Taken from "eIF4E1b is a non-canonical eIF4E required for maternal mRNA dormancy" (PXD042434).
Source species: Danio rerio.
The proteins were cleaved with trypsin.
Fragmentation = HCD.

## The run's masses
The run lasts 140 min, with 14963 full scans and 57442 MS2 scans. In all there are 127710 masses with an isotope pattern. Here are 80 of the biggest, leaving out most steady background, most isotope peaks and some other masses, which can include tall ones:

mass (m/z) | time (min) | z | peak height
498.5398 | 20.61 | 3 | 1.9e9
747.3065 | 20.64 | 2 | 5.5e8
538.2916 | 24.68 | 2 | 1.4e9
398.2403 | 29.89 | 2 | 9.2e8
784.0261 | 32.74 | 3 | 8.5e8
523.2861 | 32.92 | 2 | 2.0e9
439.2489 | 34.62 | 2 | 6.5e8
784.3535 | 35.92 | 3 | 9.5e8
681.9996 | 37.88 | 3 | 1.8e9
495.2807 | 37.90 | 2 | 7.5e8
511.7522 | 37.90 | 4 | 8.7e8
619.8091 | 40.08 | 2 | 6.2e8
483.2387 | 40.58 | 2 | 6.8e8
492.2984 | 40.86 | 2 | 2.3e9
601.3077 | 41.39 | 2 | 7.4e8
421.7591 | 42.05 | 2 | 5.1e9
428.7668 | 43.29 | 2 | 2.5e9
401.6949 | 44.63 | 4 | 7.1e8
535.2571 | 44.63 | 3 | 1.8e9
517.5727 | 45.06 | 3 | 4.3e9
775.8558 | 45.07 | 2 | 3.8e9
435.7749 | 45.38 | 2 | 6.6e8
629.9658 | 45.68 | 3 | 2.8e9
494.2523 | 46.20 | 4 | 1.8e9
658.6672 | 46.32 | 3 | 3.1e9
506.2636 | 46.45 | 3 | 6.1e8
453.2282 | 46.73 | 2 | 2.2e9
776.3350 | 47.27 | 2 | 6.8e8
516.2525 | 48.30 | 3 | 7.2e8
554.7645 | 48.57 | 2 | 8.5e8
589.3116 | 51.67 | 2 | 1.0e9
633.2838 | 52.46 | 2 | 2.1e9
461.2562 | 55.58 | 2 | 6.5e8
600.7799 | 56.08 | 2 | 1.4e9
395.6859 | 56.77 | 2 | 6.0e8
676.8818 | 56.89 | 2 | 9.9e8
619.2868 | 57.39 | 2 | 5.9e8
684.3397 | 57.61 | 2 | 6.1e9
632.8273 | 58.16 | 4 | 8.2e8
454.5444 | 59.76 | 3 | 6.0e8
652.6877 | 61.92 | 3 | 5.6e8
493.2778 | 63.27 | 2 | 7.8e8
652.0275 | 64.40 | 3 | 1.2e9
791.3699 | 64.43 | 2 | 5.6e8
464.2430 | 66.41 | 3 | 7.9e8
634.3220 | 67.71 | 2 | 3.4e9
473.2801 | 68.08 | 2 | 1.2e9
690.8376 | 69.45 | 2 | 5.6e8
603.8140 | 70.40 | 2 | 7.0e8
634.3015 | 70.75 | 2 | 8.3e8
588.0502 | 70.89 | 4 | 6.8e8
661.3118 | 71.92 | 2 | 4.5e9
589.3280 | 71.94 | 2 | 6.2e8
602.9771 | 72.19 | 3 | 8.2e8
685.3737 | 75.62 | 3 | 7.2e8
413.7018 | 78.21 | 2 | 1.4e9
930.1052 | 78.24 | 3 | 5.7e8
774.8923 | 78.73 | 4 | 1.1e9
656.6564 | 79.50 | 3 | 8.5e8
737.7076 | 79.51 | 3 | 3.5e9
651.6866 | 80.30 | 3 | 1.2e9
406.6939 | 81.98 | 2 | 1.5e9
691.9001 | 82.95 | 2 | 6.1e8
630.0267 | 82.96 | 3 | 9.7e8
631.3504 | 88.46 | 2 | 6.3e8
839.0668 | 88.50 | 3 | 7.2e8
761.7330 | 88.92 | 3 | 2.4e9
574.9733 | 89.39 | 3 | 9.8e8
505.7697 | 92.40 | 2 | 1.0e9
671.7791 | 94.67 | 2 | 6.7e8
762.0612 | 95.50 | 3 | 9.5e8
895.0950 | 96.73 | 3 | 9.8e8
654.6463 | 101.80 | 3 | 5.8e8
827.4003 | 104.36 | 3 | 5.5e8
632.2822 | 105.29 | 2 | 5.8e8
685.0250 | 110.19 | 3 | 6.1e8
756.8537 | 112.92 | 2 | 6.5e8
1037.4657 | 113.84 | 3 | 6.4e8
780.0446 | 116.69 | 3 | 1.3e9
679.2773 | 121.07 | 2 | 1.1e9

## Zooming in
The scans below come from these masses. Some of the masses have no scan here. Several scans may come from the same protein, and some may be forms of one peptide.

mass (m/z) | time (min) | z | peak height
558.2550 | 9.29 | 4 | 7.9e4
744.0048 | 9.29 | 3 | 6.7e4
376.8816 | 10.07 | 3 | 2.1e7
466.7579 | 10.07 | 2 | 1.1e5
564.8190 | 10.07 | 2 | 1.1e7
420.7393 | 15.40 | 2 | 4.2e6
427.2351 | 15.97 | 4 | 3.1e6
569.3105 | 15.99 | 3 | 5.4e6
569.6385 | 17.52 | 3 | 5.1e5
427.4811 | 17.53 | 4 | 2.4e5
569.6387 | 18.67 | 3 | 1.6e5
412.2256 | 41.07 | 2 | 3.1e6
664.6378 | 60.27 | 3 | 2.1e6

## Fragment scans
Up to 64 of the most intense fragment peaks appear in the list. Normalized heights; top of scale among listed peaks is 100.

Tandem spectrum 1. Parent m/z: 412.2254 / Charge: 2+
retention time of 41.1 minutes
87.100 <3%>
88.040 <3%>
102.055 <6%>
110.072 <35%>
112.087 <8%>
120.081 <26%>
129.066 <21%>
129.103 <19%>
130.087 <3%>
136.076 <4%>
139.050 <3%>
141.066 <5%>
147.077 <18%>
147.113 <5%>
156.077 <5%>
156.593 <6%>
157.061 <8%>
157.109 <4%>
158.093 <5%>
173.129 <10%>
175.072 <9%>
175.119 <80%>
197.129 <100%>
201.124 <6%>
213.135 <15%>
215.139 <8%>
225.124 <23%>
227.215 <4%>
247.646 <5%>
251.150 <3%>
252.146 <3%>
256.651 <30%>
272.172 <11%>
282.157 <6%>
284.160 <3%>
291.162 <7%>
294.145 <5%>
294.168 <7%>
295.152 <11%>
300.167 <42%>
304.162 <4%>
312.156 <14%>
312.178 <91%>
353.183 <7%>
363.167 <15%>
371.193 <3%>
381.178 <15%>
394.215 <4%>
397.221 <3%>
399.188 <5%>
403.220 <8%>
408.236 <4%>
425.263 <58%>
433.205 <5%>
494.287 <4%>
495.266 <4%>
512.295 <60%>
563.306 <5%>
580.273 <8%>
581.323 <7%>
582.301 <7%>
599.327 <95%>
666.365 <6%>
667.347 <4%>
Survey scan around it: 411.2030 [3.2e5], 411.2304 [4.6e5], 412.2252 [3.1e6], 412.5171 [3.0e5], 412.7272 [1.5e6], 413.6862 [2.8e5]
Matches:
* (pyro)-QLSSLHR (0.99)
Source protein: Ribosomal protein L15 (rpl15, Q6DHS3)
Peak labels: 197.129 a2, 599.327 y5, 312.178 y2, 175.119 y1, 512.295 y4, 425.263 y3, 300.167 y5²⁺, 110.072 immonium H, 256.651 y4²⁺, 225.124 b2, 147.077 internal SS-CO, 381.178 b4-H2O, 312.156 b3, 295.152 y2-NH3, 173.129 internal LS-CO, 175.072 internal SS, 157.061 internal SS-H2O, 112.087 immonium R-NH3, 403.220 parent-H2O²⁺, 582.301 y5-NH3, 291.162 y5-H2O²⁺, 294.168 y2-H2O, 201.124 internal LS, 158.093 y1-NH3, 399.188 b4, 247.646 y4-H2O²⁺, 294.145 b3-H2O, 494.287 y4-H2O, 495.266 y4-NH3, 157.109 y1-H2O, 408.236 y3-NH3, 284.160 a3, 371.193 a4, 251.150 internal LH

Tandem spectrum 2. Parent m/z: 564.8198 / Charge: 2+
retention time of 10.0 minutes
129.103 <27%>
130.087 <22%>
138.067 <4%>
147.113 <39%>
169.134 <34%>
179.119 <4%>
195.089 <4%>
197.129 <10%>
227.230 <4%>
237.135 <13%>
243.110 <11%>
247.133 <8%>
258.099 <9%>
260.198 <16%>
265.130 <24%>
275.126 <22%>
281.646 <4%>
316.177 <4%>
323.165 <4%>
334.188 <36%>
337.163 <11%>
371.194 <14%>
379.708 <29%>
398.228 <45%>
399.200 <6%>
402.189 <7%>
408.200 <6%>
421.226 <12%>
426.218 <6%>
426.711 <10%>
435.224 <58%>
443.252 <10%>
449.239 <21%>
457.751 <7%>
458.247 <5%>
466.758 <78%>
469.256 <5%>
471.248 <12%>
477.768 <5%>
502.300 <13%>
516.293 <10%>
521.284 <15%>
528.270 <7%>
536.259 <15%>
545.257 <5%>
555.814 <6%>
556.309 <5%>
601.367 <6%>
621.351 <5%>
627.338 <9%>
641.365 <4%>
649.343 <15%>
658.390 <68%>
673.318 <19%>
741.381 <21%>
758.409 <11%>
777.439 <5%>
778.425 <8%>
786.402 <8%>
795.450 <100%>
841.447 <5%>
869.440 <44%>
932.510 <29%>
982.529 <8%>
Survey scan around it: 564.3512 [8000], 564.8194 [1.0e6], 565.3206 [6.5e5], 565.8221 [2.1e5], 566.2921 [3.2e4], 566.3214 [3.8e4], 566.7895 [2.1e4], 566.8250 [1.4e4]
Matches:
* PVHHGVNQIK (0.99)
Source protein: Ribosomal protein L15 (rpl15, Q6DHS3)
Peak labels: 795.450 y7, 466.758 y8²⁺, 658.390 y6, 435.224 b8²⁺, 398.228 y7²⁺, 869.440 b8, 147.113 y1, 334.188 b3, 169.134 a2, 932.510 y8, 129.103 y1-H2O, 275.126 internal HH, 130.087 y1-NH3, 741.381 b7, 260.198 y2, 371.194 b7²⁺, 237.135 internal VH, 502.300 y4, 471.248 b4, 243.110 internal NQ, 516.293 y9²⁺, 443.252 a4, 197.129 b2, 426.711 b8-NH3²⁺, 627.338 b6, 778.425 y7-NH3, 982.529 b9, 247.133 internal HH-CO, 528.270 b5, 408.200 internal HGVN, 555.814 parent-H2O²⁺, 399.200 internal GVNQ, 601.367 y5, 426.218 b8-H2O²⁺, 458.247 y8-NH3²⁺, 841.447 a8, 556.309 parent-NH3²⁺, 316.177 b3-H2O, 641.365 y6-NH3, 179.119 b2-H2O, 195.089 internal HG

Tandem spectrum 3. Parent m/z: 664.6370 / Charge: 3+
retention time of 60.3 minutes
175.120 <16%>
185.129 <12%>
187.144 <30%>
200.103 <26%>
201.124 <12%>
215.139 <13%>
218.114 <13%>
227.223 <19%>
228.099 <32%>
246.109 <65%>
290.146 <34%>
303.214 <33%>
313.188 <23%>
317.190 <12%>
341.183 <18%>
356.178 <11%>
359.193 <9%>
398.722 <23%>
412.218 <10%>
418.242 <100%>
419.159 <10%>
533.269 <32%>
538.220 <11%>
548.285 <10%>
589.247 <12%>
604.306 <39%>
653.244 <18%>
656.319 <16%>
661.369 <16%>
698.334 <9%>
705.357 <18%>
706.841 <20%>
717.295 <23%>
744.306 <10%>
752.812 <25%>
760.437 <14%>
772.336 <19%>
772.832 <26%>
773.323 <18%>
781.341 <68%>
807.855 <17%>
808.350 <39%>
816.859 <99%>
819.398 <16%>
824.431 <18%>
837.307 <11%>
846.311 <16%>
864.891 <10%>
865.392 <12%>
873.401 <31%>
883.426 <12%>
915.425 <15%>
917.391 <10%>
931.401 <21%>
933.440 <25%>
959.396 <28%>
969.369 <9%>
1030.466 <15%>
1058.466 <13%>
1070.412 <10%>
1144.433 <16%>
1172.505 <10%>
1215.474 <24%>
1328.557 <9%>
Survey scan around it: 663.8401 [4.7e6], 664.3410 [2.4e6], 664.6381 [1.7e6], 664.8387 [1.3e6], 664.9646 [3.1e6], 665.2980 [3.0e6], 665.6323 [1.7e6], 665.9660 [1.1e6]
Matches: no confident match

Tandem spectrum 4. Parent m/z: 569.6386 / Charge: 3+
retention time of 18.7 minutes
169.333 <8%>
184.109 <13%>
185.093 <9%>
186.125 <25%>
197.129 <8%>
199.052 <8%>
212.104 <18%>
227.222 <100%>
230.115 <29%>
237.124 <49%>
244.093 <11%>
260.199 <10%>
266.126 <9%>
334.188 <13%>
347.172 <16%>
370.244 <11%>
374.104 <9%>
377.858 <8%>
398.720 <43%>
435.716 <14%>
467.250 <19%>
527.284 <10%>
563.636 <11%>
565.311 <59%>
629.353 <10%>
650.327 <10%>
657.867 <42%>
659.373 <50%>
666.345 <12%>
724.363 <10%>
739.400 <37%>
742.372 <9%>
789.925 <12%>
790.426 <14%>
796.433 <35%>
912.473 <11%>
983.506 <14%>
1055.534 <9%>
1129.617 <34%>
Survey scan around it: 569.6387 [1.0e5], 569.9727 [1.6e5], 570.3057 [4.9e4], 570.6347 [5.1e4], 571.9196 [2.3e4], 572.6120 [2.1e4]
Matches:
* GATYGKPVHHGVN(deam)QIK (0.70)
* GATYGKPVHHGVNQ(deam)IK (0.25)
Source protein: Ribosomal protein L15 (rpl15, Q6DHS3)
Peak labels, taking the likeliest candidate: 565.311 y10²⁺, 659.373 y6, 398.720 y7²⁺, 657.867 y12²⁺, 739.400 y13²⁺, 796.433 y7, 1129.617 y10, 230.115 b3, 186.125 internal GK, 467.250 y8²⁺, 212.104 b3-H2O, 790.426 y14²⁺+i, 334.188 internal PVH, 789.925 y14²⁺, 244.093 internal N(deam)Q, 563.636 parent-H2O³⁺, 370.244 y3-H2O, 260.199 y2, 629.353 y11²⁺, 724.363 b14²⁺, 197.129 internal PV

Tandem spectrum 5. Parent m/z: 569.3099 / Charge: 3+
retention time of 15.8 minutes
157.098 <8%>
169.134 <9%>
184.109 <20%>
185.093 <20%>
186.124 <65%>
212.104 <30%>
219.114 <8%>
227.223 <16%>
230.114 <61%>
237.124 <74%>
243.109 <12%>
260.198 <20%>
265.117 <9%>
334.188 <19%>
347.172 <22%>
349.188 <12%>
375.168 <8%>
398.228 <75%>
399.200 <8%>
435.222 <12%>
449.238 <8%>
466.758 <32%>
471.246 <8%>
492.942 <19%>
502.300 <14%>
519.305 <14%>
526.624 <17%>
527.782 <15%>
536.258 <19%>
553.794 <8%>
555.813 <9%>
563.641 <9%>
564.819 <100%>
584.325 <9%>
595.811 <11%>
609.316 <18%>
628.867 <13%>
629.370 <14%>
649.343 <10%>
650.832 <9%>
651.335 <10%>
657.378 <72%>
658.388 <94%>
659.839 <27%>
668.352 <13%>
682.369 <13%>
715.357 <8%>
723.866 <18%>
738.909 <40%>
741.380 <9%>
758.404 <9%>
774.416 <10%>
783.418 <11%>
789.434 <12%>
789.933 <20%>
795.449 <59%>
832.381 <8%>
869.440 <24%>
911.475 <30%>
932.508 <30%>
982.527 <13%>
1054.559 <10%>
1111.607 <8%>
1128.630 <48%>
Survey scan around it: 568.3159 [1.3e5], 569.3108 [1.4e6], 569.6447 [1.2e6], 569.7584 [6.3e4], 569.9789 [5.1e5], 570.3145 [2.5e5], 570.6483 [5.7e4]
Compared with scan 2, the neutral mass is about 577.28 Da heavier. Shared peaks include scan 2's y2, y4, y6, y7, y7²⁺, y8 and y8²⁺. Shifted by that mass, divided by the ion's charge: scan 2's b2 to 774.416 (b8 here), b3 to 911.475 (b9 here), b7²⁺ to 659.839 (b13²⁺ here), b8²⁺ to 723.866 (b14²⁺ here).
Matches:
* GATYGKPVHHGVNQIK (0.99)
Source protein: Ribosomal protein L15 (rpl15, Q6DHS3)
Peak labels: 564.819 y10²⁺, 658.388 y6, 398.228 y7²⁺, 237.124 internal TY-CO, 657.378 y12²⁺, 186.124 internal GK, 230.114 b3, 795.449 y7, 1128.630 y10, 738.909 y13²⁺, 466.758 y8²⁺, 932.508 y8, 212.104 b3-H2O, 911.475 b9, 659.839 b13²⁺, 260.198 y2, 789.933 y14²⁺+i, 492.942 y13³⁺, 334.188 internal PVH, 723.866 b14²⁺, 526.624 y14³⁺, 502.300 y4, 629.370 y11²⁺+i, 628.867 y11²⁺, 243.109 internal NQ, 349.188 internal YGK, 789.434 y14²⁺, 651.335 b13-H2O²⁺+i, 774.416 b8, 265.117 internal TY, 563.641 parent-NH3³⁺, 650.832 b13-H2O²⁺, 399.200 internal GVNQ, 157.098 internal GV, 375.168 b4-H2O, 1111.607 y10-NH3, 715.357 b14-NH3²⁺, 471.246 internal PVHH

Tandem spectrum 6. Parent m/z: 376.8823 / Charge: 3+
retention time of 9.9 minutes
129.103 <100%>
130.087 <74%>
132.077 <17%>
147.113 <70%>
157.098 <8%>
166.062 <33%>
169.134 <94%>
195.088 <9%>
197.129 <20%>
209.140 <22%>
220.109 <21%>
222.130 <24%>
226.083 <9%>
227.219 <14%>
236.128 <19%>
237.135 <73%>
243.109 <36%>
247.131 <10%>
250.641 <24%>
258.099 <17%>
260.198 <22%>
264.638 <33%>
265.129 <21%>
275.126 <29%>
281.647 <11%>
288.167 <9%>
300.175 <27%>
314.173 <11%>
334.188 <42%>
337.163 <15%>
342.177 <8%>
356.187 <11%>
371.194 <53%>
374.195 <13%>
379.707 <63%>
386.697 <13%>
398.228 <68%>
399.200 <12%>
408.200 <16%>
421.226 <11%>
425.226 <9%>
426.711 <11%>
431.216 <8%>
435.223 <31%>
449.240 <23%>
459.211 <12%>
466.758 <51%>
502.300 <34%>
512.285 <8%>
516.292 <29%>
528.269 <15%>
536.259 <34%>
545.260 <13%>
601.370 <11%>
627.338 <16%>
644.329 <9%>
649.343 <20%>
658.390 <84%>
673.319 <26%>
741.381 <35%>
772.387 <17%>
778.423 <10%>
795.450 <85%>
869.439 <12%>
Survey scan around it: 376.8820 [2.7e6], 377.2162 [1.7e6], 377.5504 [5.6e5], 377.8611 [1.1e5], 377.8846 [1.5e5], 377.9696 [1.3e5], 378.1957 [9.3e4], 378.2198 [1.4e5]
Same neutral mass as scan 2, in a different charge state and at about the same time. The peaks in common include that scan's y2, y4, y5, y6, y7, y7²⁺, y8²⁺ and y9²⁺.
Matches:
* PVHHGVNQIK (0.99)
Source protein: Ribosomal protein L15 (rpl15, Q6DHS3)
Peak labels: 129.103 y1-H2O, 169.134 a2, 795.450 y7, 658.390 y6, 130.087 y1-NH3, 237.135 internal VH, 147.113 y1, 398.228 y7²⁺, 371.194 b7²⁺, 466.758 y8²⁺, 334.188 b3, 243.109 internal NQ, 741.381 b7, 502.300 y4, 264.638 b5²⁺, 435.223 b8²⁺, 275.126 internal HH, 516.292 y9²⁺, 260.198 y2, 209.140 internal VH-CO, 197.129 b2, 236.128 b4²⁺, 627.338 b6, 408.200 internal HGVN, 528.269 b5, 374.195 internal VHH, 869.439 b8, 399.200 internal GVNQ, 426.711 b8-NH3²⁺, 601.370 y5, 314.173 b6²⁺, 247.131 internal HH-CO, 778.423 y7-NH3, 195.088 internal HG, 157.098 internal GV, 431.216 internal VHHG, 342.177 internal VNQ

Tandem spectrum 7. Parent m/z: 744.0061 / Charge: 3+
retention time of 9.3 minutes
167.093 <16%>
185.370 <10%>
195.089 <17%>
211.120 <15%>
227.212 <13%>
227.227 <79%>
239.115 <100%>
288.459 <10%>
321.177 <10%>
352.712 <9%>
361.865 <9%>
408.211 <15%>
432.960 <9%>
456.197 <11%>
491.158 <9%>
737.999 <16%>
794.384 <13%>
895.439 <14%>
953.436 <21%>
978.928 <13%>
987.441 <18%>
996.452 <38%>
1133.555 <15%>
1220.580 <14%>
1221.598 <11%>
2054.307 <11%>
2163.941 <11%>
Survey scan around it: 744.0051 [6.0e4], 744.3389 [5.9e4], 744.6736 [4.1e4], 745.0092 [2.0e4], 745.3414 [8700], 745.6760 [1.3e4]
Matches:
* THSSSNTSHASTHTSGIESSSK (0.90)
Source protein: FERM domain-containing protein 6 (frmd6, Q503U6)
Peak labels: 239.115 b2, 996.452 y20²⁺, 987.441 y20-H2O²⁺, 737.999 parent-H2O³⁺, 408.211 y4, 211.120 a2, 1133.555 y11, 1220.580 y12, 895.439 y9, 794.384 y8, 321.177 y3

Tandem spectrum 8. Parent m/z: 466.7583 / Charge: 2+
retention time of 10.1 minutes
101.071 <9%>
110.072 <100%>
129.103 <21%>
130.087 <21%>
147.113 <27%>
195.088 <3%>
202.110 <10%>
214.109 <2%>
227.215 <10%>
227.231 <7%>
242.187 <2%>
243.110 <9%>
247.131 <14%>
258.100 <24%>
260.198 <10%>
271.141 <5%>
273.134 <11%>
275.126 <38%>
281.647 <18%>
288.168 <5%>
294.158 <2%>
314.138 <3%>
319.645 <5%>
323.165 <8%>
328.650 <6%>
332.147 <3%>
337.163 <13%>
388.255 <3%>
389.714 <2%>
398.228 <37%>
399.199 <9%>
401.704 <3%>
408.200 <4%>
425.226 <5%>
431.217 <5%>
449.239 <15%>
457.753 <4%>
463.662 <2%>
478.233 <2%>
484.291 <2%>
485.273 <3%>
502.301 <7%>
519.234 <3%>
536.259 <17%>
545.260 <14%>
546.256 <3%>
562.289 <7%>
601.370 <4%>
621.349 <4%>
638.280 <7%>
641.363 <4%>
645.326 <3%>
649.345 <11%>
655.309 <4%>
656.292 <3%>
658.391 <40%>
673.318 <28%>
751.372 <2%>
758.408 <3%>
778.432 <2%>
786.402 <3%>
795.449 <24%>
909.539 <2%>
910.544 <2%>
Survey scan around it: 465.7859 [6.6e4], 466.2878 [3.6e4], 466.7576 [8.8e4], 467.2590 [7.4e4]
Relative to scan 2, this peptide measures about 196.12 Da lighter. The two peak together, so the shorter may have broken off the longer in the ion source. Recurring here: that scan's y1, y2, y4, y5, y6, y7 and y7²⁺. Moved by the same mass, divided by the ion's charge: scan 2's b4 to 275.126 (b2 here), b5 to 332.147 (b3 here), b6 to 431.217 (b4 here), b7 to 545.260 (b5 here), b7²⁺ to 273.134 (b5²⁺ here).
Matches:
* HHGVNQIK (0.99)
Source protein: Ribosomal protein L15 (rpl15, Q6DHS3)
Peak labels: 110.072 immonium H, 658.391 y6, 275.126 b2, 398.228 y7²⁺, 673.318 b6, 147.113 y1, 795.449 y7, 129.103 y1-H2O, 130.087 y1-NH3, 545.260 b5, 247.131 a2, 337.163 b6²⁺, 273.134 b5²⁺, 260.198 y2, 101.071 immonium Q, 399.199 internal GVNQ, 243.110 internal NQ, 502.301 y4, 328.650 b6-NH3²⁺, 431.217 b4, 271.141 internal GVN, 408.200 internal HGVN, 457.753 parent-H2O²⁺, 641.363 y6-NH3, 655.309 b6-H2O, 601.370 y5, 758.408 a7, 195.088 internal HG, 388.255 y3, 645.326 a6, 314.138 b3-H2O, 485.273 y4-NH3, 332.147 b3, 656.292 b6-NH3, 786.402 b7, 242.187 y2-H2O, 484.291 y4-H2O, 294.158 internal HGV, 389.714 y7-NH3²⁺

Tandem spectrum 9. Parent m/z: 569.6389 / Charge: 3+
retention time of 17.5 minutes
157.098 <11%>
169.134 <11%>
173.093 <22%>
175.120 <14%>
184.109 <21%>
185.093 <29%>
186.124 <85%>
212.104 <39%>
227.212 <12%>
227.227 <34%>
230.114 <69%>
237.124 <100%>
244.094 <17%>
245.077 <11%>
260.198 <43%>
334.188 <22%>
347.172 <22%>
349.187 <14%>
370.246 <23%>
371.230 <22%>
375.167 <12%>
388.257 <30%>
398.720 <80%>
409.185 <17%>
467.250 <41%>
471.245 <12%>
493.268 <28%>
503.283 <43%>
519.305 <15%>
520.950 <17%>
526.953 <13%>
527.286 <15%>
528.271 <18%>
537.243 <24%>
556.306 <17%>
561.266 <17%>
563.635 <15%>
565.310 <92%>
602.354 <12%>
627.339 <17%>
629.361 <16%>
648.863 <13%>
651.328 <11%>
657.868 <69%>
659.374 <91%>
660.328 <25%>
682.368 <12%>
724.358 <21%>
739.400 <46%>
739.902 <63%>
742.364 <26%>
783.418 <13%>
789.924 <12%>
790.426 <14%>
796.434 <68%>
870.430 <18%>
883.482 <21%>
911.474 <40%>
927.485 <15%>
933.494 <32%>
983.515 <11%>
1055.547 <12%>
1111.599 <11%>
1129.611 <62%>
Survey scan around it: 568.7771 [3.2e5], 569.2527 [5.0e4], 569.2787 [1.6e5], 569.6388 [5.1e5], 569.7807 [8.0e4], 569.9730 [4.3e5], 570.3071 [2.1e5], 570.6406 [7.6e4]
Relative to scan 5, the neutral mass is about 0.99 Da heavier. Shared peaks include scan 5's b3, b9 and y2. Moved by the same mass, divided by the ion's charge: scan 5's b13²⁺ to 660.328, b14²⁺ to 724.358, y4 to 503.283, y6 to 659.374, y7 to 796.434.
Matches:
* GATYGKPVHHGVN(deam)QIK (0.99)
Source protein: Ribosomal protein L15 (rpl15, Q6DHS3)
Peak labels: 565.310 y10²⁺, 659.374 y6, 186.124 internal GK, 398.720 y7²⁺, 657.868 y12²⁺, 230.114 b3, 796.434 y7, 739.902 y13²⁺+i, 1129.611 y10, 739.400 y13²⁺, 503.283 y4, 260.198 y2, 467.250 y8²⁺, 911.474 b9, 212.104 b3-H2O, 933.494 y8, 388.257 y3, 493.268 y13³⁺, 660.328 b13²⁺, 370.246 y3-H2O, 173.093 internal AT, 371.230 y3-NH3, 334.188 internal PVH, 883.482 a9, 724.358 b14²⁺, 528.271 internal PVHHG, 409.185 internal HGVN(deam), 561.266 b6-NH3, 244.094 internal N(deam)Q, 627.339 internal PVHHGV, 629.361 y11²⁺, 527.286 y14³⁺+i, 563.635 parent-H2O³⁺, 790.426 y14²⁺+i, 349.187 internal YGK, 526.953 y14³⁺, 375.167 b4-H2O, 789.924 y14²⁺, 602.354 y5, 471.245 internal PVHH, 651.328 b13-H2O²⁺, 157.098 internal GV

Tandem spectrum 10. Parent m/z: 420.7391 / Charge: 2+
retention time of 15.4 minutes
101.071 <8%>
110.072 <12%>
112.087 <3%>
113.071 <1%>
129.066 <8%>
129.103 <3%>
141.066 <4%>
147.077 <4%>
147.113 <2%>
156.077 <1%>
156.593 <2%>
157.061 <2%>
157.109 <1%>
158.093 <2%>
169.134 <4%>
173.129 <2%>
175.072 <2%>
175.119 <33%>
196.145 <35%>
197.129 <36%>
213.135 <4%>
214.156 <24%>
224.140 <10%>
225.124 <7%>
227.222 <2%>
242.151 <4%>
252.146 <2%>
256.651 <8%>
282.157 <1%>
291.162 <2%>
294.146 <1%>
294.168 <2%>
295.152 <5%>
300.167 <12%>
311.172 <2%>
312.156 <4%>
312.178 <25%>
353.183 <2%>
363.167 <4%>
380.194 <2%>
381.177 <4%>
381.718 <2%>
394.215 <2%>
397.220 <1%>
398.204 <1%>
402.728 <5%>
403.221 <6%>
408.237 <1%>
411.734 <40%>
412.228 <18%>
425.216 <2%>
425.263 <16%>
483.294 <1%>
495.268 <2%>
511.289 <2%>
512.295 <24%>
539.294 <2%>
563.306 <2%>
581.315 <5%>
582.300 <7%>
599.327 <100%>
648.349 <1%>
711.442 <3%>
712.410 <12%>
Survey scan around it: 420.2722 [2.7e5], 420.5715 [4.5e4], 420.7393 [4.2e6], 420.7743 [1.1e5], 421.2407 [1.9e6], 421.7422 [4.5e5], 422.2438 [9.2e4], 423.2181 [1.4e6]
Against scan 1, the neutral mass is about 17.03 Da heavier. The peaks in common include that scan's y1, y2, y3, y4, y4²⁺, y5 and y5²⁺. Shifted by that mass: that scan's b2 to 242.151.
Matches:
* QLSSLHR (0.99)
Source protein: Ribosomal protein L15 (rpl15, Q6DHS3)
Peak labels: 599.327 y5, 411.734 parent-H2O²⁺, 175.119 y1, 312.178 y2, 214.156 a2, 512.295 y4, 412.228 parent-NH3²⁺, 425.263 y3, 300.167 y5²⁺, 110.072 immonium H, 712.410 y6, 224.140 b2-H2O, 256.651 y4²⁺, 101.071 a1, 582.300 y5-NH3, 225.124 b2-NH3, 581.315 y5-H2O, 295.152 y2-NH3, 242.151 b2, 147.077 internal SS-CO, 312.156 b3-NH3, 112.087 immonium R-NH3, 158.093 y1-NH3, 425.216 internal SSLH, 511.289 b5-H2O, 311.172 b3-H2O, 175.072 internal SS, 157.061 internal SS-H2O, 291.162 y5-H2O²⁺, 294.168 y2-H2O, 495.268 y4-NH3, 408.237 y3-NH3, 648.349 b6-H2O, 157.109 y1-H2O, 398.204 b4-H2O

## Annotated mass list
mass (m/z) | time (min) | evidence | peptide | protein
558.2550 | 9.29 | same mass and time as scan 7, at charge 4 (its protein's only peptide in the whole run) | THSSSNTSHASTHTSGIESSSK | frmd6 (rests on one peptide)
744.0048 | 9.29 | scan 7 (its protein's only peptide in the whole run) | THSSSNTSHASTHTSGIESSSK | frmd6 (rests on one peptide)
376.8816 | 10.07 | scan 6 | PVHHGVNQIK | rpl15
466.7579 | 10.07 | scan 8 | HHGVNQIK | rpl15
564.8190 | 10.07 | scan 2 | PVHHGVNQIK | rpl15
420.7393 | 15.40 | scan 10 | QLSSLHR | rpl15
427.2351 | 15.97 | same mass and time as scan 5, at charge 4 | GATYGKPVHHGVNQIK | rpl15
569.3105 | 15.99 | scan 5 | GATYGKPVHHGVNQIK | rpl15
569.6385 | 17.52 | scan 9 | GATYGKPVHHGVN(deam)QIK | rpl15
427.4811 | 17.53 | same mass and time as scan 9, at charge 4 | GATYGKPVHHGVN(deam)QIK | rpl15
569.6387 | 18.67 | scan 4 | GATYGKPVHHGVN(deam)QIK (site uncertain) | rpl15
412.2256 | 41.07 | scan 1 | (pyro)-QLSSLHR | rpl15
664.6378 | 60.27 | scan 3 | not assigned | -

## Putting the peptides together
- Scans 1, 2, 4, 5, 6, 8, 9 and 10: 4 peptides of Ribosomal protein L15 (rpl15, Q6DHS3). These scans cover residues 32-38 and 78-93 of its 204 residues.